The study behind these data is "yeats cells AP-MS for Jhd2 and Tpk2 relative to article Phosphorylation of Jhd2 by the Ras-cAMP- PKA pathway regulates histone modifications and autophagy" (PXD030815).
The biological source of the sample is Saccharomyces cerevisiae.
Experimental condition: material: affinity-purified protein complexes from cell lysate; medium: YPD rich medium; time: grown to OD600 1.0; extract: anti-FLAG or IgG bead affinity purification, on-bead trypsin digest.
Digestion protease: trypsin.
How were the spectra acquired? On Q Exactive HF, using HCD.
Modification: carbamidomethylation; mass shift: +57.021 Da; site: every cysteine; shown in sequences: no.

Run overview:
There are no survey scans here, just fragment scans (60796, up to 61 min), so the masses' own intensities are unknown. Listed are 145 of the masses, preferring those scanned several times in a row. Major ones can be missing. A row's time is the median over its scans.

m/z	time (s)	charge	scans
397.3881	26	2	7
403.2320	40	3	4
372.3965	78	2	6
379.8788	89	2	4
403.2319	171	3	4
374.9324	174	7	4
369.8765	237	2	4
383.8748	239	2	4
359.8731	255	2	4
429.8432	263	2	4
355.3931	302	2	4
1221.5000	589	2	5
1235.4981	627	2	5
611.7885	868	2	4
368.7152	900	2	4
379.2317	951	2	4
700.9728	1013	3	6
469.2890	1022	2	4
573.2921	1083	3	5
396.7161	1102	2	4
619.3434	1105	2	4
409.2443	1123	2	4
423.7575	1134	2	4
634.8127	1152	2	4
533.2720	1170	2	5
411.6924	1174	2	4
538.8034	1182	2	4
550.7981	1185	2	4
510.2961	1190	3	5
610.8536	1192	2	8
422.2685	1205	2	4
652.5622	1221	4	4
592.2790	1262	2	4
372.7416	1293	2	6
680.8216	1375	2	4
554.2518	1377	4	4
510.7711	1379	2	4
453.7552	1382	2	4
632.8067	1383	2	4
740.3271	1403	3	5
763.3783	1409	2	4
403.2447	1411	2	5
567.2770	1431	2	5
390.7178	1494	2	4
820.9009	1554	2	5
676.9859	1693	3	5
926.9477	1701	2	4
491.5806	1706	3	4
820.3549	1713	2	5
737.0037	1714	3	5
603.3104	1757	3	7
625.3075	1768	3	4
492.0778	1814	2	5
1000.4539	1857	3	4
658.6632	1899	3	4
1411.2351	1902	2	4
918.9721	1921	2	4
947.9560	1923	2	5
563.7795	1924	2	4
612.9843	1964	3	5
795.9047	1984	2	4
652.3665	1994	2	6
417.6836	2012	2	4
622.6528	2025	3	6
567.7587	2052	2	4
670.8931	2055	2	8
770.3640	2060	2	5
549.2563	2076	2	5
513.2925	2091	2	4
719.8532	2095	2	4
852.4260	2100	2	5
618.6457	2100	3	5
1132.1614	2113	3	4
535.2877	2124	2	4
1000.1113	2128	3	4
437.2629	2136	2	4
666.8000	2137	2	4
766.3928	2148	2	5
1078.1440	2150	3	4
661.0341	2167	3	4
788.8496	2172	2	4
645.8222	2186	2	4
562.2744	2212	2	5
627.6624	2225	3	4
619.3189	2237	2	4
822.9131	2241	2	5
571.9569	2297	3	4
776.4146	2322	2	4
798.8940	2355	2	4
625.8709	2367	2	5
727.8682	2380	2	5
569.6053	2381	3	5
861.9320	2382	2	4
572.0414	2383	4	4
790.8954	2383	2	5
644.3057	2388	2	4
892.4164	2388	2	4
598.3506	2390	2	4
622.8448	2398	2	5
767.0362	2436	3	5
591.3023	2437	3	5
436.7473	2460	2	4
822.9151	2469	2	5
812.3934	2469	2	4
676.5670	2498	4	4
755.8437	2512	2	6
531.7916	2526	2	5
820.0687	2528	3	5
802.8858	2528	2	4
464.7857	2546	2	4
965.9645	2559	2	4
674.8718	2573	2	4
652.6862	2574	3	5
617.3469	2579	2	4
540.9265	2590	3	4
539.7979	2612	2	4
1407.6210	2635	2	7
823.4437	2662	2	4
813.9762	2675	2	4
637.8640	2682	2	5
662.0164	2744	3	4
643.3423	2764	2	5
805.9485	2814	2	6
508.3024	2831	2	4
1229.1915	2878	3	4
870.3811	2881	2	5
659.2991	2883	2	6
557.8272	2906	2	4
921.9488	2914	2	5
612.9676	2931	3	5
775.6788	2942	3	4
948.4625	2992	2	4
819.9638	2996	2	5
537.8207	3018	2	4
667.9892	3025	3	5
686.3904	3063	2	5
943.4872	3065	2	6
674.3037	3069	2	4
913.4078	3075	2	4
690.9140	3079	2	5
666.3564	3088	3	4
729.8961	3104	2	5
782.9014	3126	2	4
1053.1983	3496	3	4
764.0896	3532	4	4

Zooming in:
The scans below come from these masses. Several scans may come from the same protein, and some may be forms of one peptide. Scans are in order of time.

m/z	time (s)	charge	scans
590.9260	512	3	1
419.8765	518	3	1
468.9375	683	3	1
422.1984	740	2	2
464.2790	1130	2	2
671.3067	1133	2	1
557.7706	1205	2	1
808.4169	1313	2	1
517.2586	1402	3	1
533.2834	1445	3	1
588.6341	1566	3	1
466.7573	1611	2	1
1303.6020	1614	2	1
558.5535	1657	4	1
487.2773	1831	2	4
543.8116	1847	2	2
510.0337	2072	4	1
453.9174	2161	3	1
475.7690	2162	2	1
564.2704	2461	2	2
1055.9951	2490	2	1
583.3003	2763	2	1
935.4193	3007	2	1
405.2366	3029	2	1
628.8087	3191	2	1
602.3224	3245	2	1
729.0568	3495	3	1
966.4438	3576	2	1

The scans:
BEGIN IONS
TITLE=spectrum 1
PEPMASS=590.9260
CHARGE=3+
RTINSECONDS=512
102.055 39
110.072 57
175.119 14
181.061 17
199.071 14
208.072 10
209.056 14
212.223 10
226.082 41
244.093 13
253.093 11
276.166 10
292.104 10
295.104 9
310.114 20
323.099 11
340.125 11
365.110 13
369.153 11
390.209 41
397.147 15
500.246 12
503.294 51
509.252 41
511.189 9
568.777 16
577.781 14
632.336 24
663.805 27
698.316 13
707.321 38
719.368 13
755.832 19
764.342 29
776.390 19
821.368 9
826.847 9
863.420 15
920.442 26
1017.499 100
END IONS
First choice: ENNSGDHPGSGSELNTR
Confidence: confident, 99%
Assigned peaks:
102.055 → a1
110.072 → imm(H)
175.119 → y1
226.082 → b2-H2O
244.093 → b2
253.093 → int. DH
276.166 → y2
310.114 → int. GDH
340.125 → b3-H2O
390.209 → y3
397.147 → int. SGDH
500.246 → y10-H2O^2+
503.294 → y4
509.252 → y10^2+
568.777 → y11-H2O^2+
577.781 → y11^2+
632.336 → y5
663.805 → y13^2+
698.316 → y14-H2O^2+
707.321 → y14^2+
719.368 → y6
755.832 → y15-NH3^2+
764.342 → y15^2+
776.390 → y7
821.368 → y16^2+
863.420 → y8
920.442 → y9
1017.499 → y10

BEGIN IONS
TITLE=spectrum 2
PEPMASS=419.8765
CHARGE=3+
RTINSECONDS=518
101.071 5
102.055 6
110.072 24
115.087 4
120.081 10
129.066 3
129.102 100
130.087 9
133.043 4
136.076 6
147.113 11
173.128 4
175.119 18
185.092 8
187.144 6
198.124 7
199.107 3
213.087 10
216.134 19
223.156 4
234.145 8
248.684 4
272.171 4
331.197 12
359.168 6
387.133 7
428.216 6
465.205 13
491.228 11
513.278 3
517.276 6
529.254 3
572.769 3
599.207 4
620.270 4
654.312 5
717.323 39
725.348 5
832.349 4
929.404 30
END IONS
First choice: ISKPDPECPSK
Confidence: confident, 99%
Assigned peaks:
102.055 → imm(E)
129.102 → y1-H2O
130.087 → y1-NH3
133.043 → imm(C(cam))
147.113 → y1
173.128 → a2
185.092 → int. PS
213.087 → int. PD
216.134 → y2-H2O
234.145 → y2
331.197 → y3
359.168 → y6^2+
387.133 → int. PEC
428.216 → int. SKPD
465.205 → y8^2+
491.228 → y4
529.254 → y9^2+
572.769 → y10^2+
620.270 → y5
717.323 → y6
832.349 → y7
929.404 → y8

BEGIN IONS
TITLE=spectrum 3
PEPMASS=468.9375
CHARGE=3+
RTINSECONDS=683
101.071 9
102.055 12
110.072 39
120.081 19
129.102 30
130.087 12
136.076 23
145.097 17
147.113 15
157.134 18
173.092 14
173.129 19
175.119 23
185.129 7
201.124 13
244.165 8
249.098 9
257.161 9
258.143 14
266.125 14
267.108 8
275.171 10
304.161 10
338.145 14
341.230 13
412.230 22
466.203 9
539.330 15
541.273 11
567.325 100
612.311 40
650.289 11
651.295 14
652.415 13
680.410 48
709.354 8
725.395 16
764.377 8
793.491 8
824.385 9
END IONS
First choice: ALRPEILAEHQK
Confidence: confident, 99%
Assigned peaks:
101.071 → imm(Q)
102.055 → imm(E)
110.072 → imm(H)
129.102 → y1-H2O
130.087 → y1-NH3
147.113 → y1
157.134 → a2
185.129 → b2
249.098 → int. EH-H2O
257.161 → y2-H2O
258.143 → y2-NH3
266.125 → int. HQ
267.108 → int. EH
275.171 → y2
338.145 → int. AEH
341.230 → b3
412.230 → y3
466.203 → int. AEHQ
539.330 → a5
541.273 → y4
567.325 → b5
612.311 → y5
652.415 → a6
680.410 → b6
725.395 → y6
793.491 → b7

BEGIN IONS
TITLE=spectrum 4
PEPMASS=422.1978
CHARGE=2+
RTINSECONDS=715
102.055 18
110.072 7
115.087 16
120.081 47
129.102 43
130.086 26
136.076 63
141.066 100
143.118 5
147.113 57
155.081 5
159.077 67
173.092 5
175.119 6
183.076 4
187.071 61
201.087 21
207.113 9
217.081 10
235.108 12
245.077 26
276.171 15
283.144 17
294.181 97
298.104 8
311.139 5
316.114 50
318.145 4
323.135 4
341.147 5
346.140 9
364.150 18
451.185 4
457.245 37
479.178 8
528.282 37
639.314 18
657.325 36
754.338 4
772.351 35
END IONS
First choice: ADEAYFK
Confidence: confident, 99%
Assigned peaks:
102.055 → imm(E)
120.081 → imm(F)
129.102 → y1-H2O
130.086 → y1-NH3
136.076 → imm(Y)
147.113 → y1
159.077 → a2
173.092 → int. EA-CO
183.076 → int. EA-H2O
187.071 → b2
201.087 → int. EA
207.113 → int. AY-CO
217.081 → int. DE-CO
235.108 → int. AY
245.077 → int. DE
276.171 → y2-H2O
283.144 → int. YF-CO
294.181 → y2
298.104 → b3-H2O
311.139 → int. YF
316.114 → b3
346.140 → int. EAY-H2O
364.150 → int. EAY
457.245 → y3
479.178 → int. DEAY
528.282 → y4
639.314 → y5-H2O
657.325 → y5
754.338 → y6-H2O
772.351 → y6

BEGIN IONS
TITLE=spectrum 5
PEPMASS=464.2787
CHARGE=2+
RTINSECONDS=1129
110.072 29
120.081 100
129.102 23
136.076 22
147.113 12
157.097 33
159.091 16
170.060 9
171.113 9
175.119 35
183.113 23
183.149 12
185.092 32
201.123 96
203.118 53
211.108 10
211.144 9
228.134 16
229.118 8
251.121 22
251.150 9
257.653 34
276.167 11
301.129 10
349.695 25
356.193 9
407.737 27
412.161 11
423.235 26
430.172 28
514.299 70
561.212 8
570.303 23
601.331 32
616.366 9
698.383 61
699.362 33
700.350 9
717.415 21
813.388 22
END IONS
First choice: LPTDIQLK
Confidence: likely, 80%
Assigned peaks:
129.102 → y1-H2O
147.113 → y1
183.149 → a2
211.144 → b2
407.737 → y7^2+
616.366 → y5
717.415 → y6

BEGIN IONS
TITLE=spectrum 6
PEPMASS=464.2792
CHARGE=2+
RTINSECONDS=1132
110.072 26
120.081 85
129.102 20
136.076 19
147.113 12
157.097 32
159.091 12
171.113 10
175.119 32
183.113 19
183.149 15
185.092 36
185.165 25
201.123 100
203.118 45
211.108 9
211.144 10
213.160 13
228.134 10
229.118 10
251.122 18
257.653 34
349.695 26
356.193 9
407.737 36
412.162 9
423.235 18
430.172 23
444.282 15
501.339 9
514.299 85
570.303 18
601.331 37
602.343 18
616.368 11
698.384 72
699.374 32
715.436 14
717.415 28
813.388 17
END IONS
First choice: LPTDIQLK
Confidence: probable, 90%
Assigned peaks:
129.102 → y1-H2O
147.113 → y1
183.149 → a2
211.144 → b2
407.737 → y7^2+
501.339 → y4
616.368 → y5
717.415 → y6

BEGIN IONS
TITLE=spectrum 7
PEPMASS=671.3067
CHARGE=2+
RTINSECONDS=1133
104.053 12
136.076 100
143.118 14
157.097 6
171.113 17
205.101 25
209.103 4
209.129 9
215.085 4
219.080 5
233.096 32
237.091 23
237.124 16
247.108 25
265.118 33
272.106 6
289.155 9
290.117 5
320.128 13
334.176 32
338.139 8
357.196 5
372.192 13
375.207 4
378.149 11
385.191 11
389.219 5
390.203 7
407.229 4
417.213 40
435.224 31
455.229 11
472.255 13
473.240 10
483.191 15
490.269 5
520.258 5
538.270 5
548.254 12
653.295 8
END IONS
First choice: NLFMEAMNGEGK selected as M+1
Confidence: possible, 40%
Assigned peaks:
104.053 → imm(M)
357.196 → b3-H2O
372.192 → y4-H2O
375.207 → b3
390.203 → y4

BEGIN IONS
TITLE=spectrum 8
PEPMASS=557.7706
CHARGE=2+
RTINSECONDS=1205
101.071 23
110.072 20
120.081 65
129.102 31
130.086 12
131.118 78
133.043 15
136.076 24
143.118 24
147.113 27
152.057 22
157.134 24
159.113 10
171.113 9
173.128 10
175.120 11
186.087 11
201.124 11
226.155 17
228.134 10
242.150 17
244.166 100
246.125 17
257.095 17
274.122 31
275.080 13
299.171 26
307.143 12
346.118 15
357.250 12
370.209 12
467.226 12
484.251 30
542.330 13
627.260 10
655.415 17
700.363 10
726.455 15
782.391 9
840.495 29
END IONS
First choice: FGQSLFQCK
Confidence: probable, 90%
Assigned peaks:
101.071 → imm(Q)
120.081 → imm(F)
129.102 → y1-H2O
130.086 → y1-NH3
133.043 → imm(C(cam))
147.113 → y1
307.143 → y2
782.391 → y6

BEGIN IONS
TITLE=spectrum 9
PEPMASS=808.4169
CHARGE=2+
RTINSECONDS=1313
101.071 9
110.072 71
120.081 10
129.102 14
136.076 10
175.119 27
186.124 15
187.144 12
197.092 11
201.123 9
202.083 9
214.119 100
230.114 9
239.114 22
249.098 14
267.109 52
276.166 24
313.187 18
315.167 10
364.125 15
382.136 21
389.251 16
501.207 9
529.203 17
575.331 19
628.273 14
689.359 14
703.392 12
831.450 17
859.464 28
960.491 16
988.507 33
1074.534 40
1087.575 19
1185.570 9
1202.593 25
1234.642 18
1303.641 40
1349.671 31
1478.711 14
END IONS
First choice: VNVTQNEQQWITR
Confidence: confident, 99%
Assigned peaks:
101.071 → imm(Q)
175.119 → y1
186.124 → a2
197.092 → b2-NH3
201.123 → int. VT
214.119 → b2
230.114 → int. TQ
276.166 → y2
313.187 → b3
315.167 → int. NVT
389.251 → y3
575.331 → y4
703.392 → y5
831.450 → y6
960.491 → y7
1074.534 → y8
1185.570 → y9-NH3
1202.593 → y9
1303.641 → y10

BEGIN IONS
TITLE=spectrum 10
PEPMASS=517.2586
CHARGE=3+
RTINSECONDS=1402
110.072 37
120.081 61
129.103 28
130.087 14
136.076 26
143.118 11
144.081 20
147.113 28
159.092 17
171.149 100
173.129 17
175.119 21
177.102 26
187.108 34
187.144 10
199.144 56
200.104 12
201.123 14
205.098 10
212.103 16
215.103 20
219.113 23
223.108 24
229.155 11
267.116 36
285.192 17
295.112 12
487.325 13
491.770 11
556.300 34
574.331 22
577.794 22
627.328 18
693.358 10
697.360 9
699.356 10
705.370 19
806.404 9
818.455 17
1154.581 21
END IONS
First choice: GFPNINDVHPFHR
Confidence: probable, 90%
Assigned peaks:
110.072 → imm(H)
120.081 → imm(F)
175.119 → y1
177.102 → a2
205.098 → b2
556.300 → y4
693.358 → y5

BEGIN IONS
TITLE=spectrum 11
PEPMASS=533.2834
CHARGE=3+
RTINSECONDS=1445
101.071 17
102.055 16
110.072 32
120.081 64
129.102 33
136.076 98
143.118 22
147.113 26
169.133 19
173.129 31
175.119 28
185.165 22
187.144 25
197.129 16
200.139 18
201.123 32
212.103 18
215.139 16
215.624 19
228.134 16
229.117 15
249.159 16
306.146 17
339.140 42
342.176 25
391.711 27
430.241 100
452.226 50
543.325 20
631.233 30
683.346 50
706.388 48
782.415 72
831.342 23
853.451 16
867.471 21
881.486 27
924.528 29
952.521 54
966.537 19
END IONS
First choice: SNHIPETIYLPSAR
Confidence: probable, 90%
Assigned peaks:
102.055 → imm(E)
110.072 → imm(H)
136.076 → imm(Y)
175.119 → y1
215.624 → y4^2+
339.140 → b3
430.241 → y4
452.226 → b4
543.325 → y5
706.388 → y6

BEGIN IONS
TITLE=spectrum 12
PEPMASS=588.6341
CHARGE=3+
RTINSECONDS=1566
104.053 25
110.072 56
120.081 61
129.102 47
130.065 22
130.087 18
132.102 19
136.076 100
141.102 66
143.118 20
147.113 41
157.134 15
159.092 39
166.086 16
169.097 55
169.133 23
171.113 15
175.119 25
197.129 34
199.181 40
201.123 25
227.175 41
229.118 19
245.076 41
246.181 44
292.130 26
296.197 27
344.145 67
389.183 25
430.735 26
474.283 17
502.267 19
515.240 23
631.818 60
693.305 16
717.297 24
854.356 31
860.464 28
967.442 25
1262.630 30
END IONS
First choice: PAYGIPVVLHSDHCAK
Confidence: confident, 99%
Assigned peaks:
110.072 → imm(H)
129.102 → y1-H2O
130.087 → y1-NH3
136.076 → imm(Y)
141.102 → a2
143.118 → int. GI-CO
147.113 → y1
169.097 → b2
169.133 → int. PV-CO
171.113 → int. GI
197.129 → int. PV
201.123 → y2-NH3
292.130 → int. AYG
296.197 → int. PVV
389.183 → b4
502.267 → b5
515.240 → y4
631.818 → y11^2+
717.297 → y6
854.356 → y7
967.442 → y8
1262.630 → y11

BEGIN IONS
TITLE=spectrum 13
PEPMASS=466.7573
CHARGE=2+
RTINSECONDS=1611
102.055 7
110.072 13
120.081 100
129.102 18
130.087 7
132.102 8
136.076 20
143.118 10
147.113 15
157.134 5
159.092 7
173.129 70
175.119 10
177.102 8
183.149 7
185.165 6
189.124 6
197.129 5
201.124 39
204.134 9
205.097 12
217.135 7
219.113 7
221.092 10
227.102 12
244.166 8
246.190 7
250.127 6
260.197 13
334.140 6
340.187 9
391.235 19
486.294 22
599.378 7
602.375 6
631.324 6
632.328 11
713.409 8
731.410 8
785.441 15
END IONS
First choice: FGELPEIK
Confidence: confident, 99%
Assigned peaks:
102.055 → imm(E)
120.081 → imm(F)
129.102 → y1-H2O
130.087 → y1-NH3
147.113 → y1
177.102 → a2
205.097 → b2
260.197 → y2
334.140 → b3
340.187 → int. ELP
486.294 → y4
599.378 → y5
785.441 → y7

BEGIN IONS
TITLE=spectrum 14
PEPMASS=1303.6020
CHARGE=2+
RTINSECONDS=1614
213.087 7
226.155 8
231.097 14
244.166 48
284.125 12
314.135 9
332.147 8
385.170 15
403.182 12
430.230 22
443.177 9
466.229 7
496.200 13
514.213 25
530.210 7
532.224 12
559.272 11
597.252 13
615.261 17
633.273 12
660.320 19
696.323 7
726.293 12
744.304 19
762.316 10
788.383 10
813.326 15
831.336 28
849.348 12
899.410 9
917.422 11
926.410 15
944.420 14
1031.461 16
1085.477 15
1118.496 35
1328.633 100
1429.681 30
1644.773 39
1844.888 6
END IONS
First choice: DSVTETESISQTPISNEQTEGEPK
Confidence: confident, 99%
Assigned peaks:
213.087 → int. TE-H2O
226.155 → y2-H2O
231.097 → int. TE
244.166 → y2
284.125 → b3-H2O
314.135 → int. TET-H2O
332.147 → int. TET
385.170 → b4-H2O
403.182 → b4
430.230 → y4
514.213 → b5-H2O
532.224 → b5
559.272 → y5
615.261 → b6-H2O
633.273 → b6
660.320 → y6
744.304 → b7-H2O
762.316 → b7
788.383 → y7
831.336 → b8-H2O
849.348 → b8
899.410 → y8-H2O
917.422 → y8
944.420 → b9-H2O
1031.461 → y9
1118.496 → y10
1328.633 → y12
1429.681 → y13
1644.773 → y15
1844.888 → y17

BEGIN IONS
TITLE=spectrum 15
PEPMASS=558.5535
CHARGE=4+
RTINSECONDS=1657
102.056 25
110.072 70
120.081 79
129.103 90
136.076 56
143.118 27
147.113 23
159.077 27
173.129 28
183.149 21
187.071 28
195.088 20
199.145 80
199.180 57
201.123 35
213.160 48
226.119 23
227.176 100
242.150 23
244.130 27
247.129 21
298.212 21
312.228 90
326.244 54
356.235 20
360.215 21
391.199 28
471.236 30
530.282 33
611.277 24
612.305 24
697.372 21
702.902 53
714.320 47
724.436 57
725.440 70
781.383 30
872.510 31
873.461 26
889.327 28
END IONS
First choice: HGLYAGDIALRPEILAEHQK
Confidence: probable, 90%
Assigned peaks:
102.056 → imm(E)
110.072 → imm(H)
129.103 → y1-H2O
136.076 → imm(Y)
147.113 → y1
195.088 → b2
298.212 → int. IAL
471.236 → b4
612.305 → y5
697.372 → b13^2+
702.902 → y12^2+
714.320 → b7

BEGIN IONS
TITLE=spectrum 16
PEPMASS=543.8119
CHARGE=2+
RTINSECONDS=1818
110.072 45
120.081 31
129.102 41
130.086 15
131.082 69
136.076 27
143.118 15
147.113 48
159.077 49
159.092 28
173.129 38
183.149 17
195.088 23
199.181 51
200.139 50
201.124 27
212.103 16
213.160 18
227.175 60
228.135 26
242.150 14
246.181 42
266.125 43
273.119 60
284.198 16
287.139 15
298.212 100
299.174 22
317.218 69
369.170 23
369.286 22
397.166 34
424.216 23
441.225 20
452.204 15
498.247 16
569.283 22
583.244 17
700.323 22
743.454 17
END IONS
First choice: SLLNAIDVNK
Confidence: unlikely, 35%
Alternative assignments: NTNTLPSLVK, unlikely, 10%
Assigned peaks, assuming the first:
129.102 → y1-H2O
130.086 → y1-NH3
147.113 → y1
173.129 → a2
201.124 → b2

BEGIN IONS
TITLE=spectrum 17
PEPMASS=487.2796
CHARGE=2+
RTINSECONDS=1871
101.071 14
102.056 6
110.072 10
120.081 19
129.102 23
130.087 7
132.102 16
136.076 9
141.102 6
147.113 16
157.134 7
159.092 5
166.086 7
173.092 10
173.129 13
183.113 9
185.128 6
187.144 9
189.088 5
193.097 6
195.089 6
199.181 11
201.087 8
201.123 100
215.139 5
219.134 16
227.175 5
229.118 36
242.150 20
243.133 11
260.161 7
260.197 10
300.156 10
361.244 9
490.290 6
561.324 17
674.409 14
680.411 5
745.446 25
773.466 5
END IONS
First choice: DLALAETLK
Confidence: confident, 98%
Assigned peaks:
102.056 → imm(E)
129.102 → y1-H2O
130.087 → y1-NH3
147.113 → y1
157.134 → int. LA-CO
173.092 → int. AE-CO
185.128 → int. LA
187.144 → int. TL-CO
201.087 → int. AE
201.123 → a2
215.139 → int. TL
229.118 → b2
260.197 → y2
300.156 → b3
361.244 → y3
490.290 → y4
561.324 → y5
674.409 → y6
745.446 → y7

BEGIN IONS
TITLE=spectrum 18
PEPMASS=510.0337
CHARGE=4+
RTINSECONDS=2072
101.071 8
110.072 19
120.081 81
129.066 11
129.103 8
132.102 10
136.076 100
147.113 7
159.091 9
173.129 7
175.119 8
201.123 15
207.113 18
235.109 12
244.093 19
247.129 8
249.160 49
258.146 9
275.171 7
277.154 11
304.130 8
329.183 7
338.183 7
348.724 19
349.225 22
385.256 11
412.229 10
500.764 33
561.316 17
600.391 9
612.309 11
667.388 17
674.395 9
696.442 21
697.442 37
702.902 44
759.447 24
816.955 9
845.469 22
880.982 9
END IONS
Relative to scan 15, this peptide measures about 194.08 Da lighter. Recurring here: scan 15's y1, y5 and y12^2+. Moved by the same mass: that scan's b4 to 277.154 (b2 here).
First choice: LYAGDIALRPEILAEHQK
Confidence: confident, 99%
Assigned peaks:
101.071 → imm(Q)
110.072 → imm(H)
129.066 → int. AG
129.103 → y1-H2O
136.076 → imm(Y)
147.113 → y1
207.113 → int. YA-CO
235.109 → int. YA
244.093 → int. AGD
249.160 → a2
258.146 → y2-NH3
275.171 → y2
277.154 → b2
412.229 → y3
612.309 → y5
667.388 → y11^2+
702.902 → y12^2+
759.447 → y13^2+
816.955 → y14^2+
845.469 → y15^2+
880.982 → y16^2+

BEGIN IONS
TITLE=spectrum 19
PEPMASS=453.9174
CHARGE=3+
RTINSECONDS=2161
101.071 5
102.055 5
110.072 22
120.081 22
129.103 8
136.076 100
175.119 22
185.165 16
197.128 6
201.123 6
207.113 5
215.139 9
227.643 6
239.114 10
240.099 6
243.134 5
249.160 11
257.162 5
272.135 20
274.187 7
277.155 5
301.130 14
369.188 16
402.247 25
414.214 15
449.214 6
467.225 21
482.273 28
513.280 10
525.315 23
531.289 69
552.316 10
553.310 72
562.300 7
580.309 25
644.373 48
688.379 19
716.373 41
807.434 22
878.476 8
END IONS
First choice: RDPLAYLEQVR
Confidence: confident, 99%
Assigned peaks:
101.071 → imm(Q)
102.055 → imm(E)
136.076 → imm(Y)
175.119 → y1
215.139 → int. LE-CO
243.134 → int. LE
257.162 → y2-NH3
272.135 → b2
274.187 → y2
277.155 → b5^2+
369.188 → b3
402.247 → y3
482.273 → b4
513.280 → y4-H2O
525.315 → a5
531.289 → y4
553.310 → b5
644.373 → y5
688.379 → a6
716.373 → b6
807.434 → y6
878.476 → y7

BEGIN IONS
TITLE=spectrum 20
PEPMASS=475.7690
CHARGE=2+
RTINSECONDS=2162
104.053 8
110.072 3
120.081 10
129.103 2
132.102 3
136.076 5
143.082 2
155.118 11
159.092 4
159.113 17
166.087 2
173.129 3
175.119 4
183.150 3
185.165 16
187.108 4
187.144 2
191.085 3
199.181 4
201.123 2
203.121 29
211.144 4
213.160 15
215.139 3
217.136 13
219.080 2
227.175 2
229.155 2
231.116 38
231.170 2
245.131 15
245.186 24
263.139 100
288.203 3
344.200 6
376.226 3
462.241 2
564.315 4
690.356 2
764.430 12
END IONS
First choice: SVSLFEIR
Confidence: probable, 90%
Assigned peaks:
120.081 → imm(F)
159.113 → a2
175.119 → y1
187.108 → b2
288.203 → y2
564.315 → y4
764.430 → y6

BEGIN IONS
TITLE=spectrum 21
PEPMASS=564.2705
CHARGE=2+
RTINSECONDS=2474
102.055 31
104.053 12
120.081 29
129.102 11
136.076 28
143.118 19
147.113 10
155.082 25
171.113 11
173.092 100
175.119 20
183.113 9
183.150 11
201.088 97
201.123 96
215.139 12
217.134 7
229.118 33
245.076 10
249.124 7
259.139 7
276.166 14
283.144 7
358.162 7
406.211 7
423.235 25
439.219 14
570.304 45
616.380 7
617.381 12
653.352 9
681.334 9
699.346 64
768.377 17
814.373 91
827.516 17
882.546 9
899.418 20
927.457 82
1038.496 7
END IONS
First choice: DLMDTLYEK
Confidence: probable, 85%
Assigned peaks:
102.055 → imm(E)
104.053 → imm(M)
129.102 → y1-H2O
136.076 → imm(Y)
147.113 → y1
201.123 → a2
229.118 → b2
439.219 → y3
653.352 → y5
768.377 → y6
899.418 → y7

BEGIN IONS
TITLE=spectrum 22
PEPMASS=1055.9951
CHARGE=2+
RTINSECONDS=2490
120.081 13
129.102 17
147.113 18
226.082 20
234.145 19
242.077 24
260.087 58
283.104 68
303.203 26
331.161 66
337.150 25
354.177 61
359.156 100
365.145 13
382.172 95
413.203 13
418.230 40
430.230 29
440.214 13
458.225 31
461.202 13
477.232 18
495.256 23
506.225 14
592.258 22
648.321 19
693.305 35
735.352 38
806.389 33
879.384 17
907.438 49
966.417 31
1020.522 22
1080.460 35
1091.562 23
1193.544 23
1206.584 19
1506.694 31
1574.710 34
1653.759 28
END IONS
First choice: GSDVVFGDQDALTASTEN[Deamidated]GVK
Confidence: confident, 99%
Assigned peaks:
120.081 → imm(F)
129.102 → y1-H2O
147.113 → y1
242.077 → b3-H2O
260.087 → b3
303.203 → y3
331.161 → a4
359.156 → b4
418.230 → y4
430.230 → a5
440.214 → b5-H2O
458.225 → b5
648.321 → y6
735.352 → y7
806.389 → y8
907.438 → y9
1020.522 → y10
1091.562 → y11
1206.584 → y12
1506.694 → y15
1653.759 → y16

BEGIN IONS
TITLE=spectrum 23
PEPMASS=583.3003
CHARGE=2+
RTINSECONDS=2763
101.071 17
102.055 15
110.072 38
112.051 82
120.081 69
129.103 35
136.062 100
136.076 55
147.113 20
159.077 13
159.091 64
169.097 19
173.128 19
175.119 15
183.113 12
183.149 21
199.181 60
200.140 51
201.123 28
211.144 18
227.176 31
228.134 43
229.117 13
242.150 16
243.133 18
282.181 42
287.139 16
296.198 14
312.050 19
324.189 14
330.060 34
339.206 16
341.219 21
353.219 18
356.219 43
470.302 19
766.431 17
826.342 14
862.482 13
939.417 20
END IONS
First choice: LLLDN[Deamidated]GFNMK
Confidence: possible, 45%
Assigned peaks:
120.081 → imm(F)
129.103 → y1-H2O
147.113 → y1
199.181 → a2
227.176 → b2
826.342 → y7
939.417 → y8

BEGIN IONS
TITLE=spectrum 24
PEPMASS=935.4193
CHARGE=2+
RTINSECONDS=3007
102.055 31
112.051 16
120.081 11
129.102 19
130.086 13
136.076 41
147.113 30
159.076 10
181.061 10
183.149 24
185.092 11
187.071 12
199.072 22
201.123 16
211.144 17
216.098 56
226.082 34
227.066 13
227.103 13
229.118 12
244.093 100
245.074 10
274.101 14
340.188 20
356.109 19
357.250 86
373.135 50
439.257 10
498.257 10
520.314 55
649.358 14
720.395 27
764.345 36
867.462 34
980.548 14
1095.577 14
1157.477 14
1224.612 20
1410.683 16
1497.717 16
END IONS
First choice: NEESGEEDIFAEYPIK
Confidence: confident, 99%
Assigned peaks:
102.055 → imm(E)
120.081 → imm(F)
129.102 → y1-H2O
130.086 → y1-NH3
136.076 → imm(Y)
147.113 → y1
159.076 → int. GE-CO
183.149 → int. PI-CO
187.071 → int. GE
201.123 → int. DI-CO
211.144 → int. PI
216.098 → a2
226.082 → b2-H2O
227.066 → b2-NH3
229.118 → int. DI
244.093 → b2
274.101 → int. ESG
356.109 → b3-NH3
357.250 → y3
373.135 → b3
520.314 → y4
649.358 → y5
720.395 → y6
867.462 → y7
980.548 → y8
1095.577 → y9
1224.612 → y10
1410.683 → y12
1497.717 → y13

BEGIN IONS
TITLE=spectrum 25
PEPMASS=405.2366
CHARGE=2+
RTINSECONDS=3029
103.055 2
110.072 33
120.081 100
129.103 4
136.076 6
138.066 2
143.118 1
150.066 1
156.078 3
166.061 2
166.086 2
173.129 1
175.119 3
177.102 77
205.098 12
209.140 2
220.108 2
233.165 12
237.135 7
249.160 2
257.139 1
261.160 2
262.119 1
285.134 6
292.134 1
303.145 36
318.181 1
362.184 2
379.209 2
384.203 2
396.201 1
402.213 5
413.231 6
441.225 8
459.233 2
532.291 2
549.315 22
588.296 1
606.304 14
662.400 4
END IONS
First choice: FLGLFGR
Confidence: likely, 70%
Assigned peaks:
120.081 → imm(F)
175.119 → y1
233.165 → a2
261.160 → b2
318.181 → b3
362.184 → y3-NH3
379.209 → y3
532.291 → y5-NH3
549.315 → y5
662.400 → y6

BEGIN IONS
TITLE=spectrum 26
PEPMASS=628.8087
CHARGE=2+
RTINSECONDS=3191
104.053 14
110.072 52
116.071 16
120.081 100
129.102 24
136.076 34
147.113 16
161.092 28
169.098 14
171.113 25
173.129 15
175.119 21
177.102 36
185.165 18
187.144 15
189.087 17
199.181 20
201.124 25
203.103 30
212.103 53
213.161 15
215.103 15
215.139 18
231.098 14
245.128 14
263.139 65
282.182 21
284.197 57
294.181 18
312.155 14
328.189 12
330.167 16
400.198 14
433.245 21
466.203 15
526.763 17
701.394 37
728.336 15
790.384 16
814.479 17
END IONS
First choice: GFPNINDVHPF
Confidence: likely, 75%
Assigned peaks:
110.072 → imm(H)
120.081 → imm(F)
177.102 → a2
245.128 → y2-H2O
263.139 → y2
400.198 → y3
466.203 → int. NDVH
526.763 → y9^2+
728.336 → y6

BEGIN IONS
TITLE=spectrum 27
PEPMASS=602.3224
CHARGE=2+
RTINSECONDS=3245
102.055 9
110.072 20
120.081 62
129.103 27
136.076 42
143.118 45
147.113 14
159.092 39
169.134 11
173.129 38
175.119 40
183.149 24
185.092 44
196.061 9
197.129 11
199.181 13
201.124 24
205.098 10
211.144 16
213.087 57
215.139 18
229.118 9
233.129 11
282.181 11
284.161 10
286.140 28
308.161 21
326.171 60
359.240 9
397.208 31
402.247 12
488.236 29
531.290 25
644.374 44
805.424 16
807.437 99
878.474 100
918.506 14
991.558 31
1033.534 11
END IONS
Against scan 19, the neutral mass is about 156.10 Da lighter. The peaks in common include that scan's y1, y3, y4, y5, y6 and y7. Shifted by that mass: that scan's b3 to 213.087 (b2 here), b4 to 326.171 (b3 here), b5 to 397.208 (b4 here).
First choice: DPLAYLEQVR
Confidence: confident, 99%
Assigned peaks:
102.055 → imm(E)
136.076 → imm(Y)
175.119 → y1
183.149 → int. PL-CO
185.092 → a2
211.144 → int. PL
213.087 → b2
282.181 → int. PLA
308.161 → b3-H2O
326.171 → b3
397.208 → b4
402.247 → y3
531.290 → y4
644.374 → y5
807.437 → y6
878.474 → y7
991.558 → y8

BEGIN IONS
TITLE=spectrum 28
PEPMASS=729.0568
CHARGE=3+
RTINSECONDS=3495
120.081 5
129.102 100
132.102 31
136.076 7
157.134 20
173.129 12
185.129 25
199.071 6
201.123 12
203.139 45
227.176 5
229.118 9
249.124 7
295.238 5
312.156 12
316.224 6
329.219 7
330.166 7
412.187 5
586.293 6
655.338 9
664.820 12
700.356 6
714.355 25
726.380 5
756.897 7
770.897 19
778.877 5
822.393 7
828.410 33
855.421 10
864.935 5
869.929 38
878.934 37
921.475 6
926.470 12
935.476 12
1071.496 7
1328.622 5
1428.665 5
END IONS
First choice: no peptide assigned

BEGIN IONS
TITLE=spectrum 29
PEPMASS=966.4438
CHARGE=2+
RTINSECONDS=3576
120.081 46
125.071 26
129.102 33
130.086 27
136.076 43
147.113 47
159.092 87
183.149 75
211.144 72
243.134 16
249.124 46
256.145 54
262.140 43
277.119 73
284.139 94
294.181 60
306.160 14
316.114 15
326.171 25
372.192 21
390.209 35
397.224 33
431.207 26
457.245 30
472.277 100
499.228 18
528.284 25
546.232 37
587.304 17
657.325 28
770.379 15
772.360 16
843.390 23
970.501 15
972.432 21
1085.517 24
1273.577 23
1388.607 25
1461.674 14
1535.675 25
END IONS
Relative to scan 4, the neutral mass is about 1088.49 Da heavier. The peaks in common include scan 4's y1, y2, y3, y4, y5 and y6.
First choice: LPWFDGMLEADEAYFK
Confidence: confident, 99%
Assigned peaks:
120.081 → imm(F)
129.102 → y1-H2O
130.086 → y1-NH3
136.076 → imm(Y)
147.113 → y1
159.092 → imm(W)
183.149 → a2
211.144 → b2
243.134 → int. LE
256.145 → int. PW-CO
284.139 → int. PW
294.181 → y2
316.114 → int. EAD
397.224 → b3
431.207 → int. PWF
457.245 → y3
528.284 → y4
546.232 → int. PWFD
657.325 → y5
772.360 → y6
843.390 → y7
972.432 → y8
1085.517 → y9
1273.577 → y11
1388.607 → y12
1535.675 → y13

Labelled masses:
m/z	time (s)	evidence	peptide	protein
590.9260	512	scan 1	ENNSGDHPGSGSELNTR	ECM21
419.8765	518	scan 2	ISKPDPECPSK	ECM21
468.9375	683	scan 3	ALRPEILAEHQK	FBA1
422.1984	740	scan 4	ADEAYFK	FBA1
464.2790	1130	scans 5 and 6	LPTDIQLK	SRP68
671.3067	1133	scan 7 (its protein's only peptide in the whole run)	NLFMEAMNGEGK selected as M+1 (only a guess)	KRE5, if the peptide is right (rests on one peptide)
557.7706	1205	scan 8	FGQSLFQCK	NOG1
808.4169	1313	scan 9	VNVTQNEQQWITR	SRP68
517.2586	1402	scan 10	GFPNINDVHPFHR	NOG1
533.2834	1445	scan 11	SNHIPETIYLPSAR	ECM21
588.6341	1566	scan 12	PAYGIPVVLHSDHCAK	FBA1
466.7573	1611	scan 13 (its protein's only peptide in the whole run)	FGELPEIK	KRE5 (rests on one peptide)
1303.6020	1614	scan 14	DSVTETESISQTPISNEQTEGEPK	SRP68
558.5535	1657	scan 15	HGLYAGDIALRPEILAEHQK	FBA1
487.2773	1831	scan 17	DLALAETLK	SRP68
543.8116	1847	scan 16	SLLNAIDVNK (only a guess)	ECM21, if the peptide is right
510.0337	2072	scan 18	LYAGDIALRPEILAEHQK	FBA1
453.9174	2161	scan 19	RDPLAYLEQVR	NOG1
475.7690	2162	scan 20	SVSLFEIR	ECM21
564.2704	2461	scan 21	DLMDTLYEK	NOG1
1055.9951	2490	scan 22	GSDVVFGDQDALTASTEN[Deamidated]GVK	NOG1
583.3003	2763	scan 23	LLLDN[Deamidated]GFNMK (only a guess)	SRP68, if the peptide is right
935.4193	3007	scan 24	NEESGEEDIFAEYPIK	ECM21
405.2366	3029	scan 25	FLGLFGR (uncertain)	SRP68, if the peptide is right
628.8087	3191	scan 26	GFPNINDVHPF (uncertain)	NOG1, if the peptide is right
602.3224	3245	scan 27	DPLAYLEQVR	NOG1
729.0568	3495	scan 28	not assigned	-
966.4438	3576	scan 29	LPWFDGMLEADEAYFK	FBA1

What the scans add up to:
- Scans 1, 2, 11, 20 and 24: 5 peptides of Protein ECM21 (ECM21, P38167). These scans cover residues 297-313, 455-468, 547-562, 670-677 and 849-859 of its 1117 residues. Scan 16 may belong here too.
- Scans 3, 4, 12, 15, 18 and 29: 6 peptides of Fructose-bisphosphate aldolase (FBA1, P14540). These scans cover residues 99-114, 117-132 and 227-246 of its 359 residues.
- Scans 6, 9, 14 and 17: 4 peptides of Signal recognition particle subunit SRP68 (SRP68, P38687). These scans cover residues 85-93, 125-137, 518-525 and 565-588 of its 599 residues. Scans 5, 23 and 25 may belong here too.
- Scans 8, 10, 19, 21, 22 and 27: 6 peptides of Nucleolar GTP-binding protein 1 (NOG1, Q02892). These scans cover residues 67-88, 118-126, 144-154 and 562-582 of its 647 residues. Scan 26 may belong here too.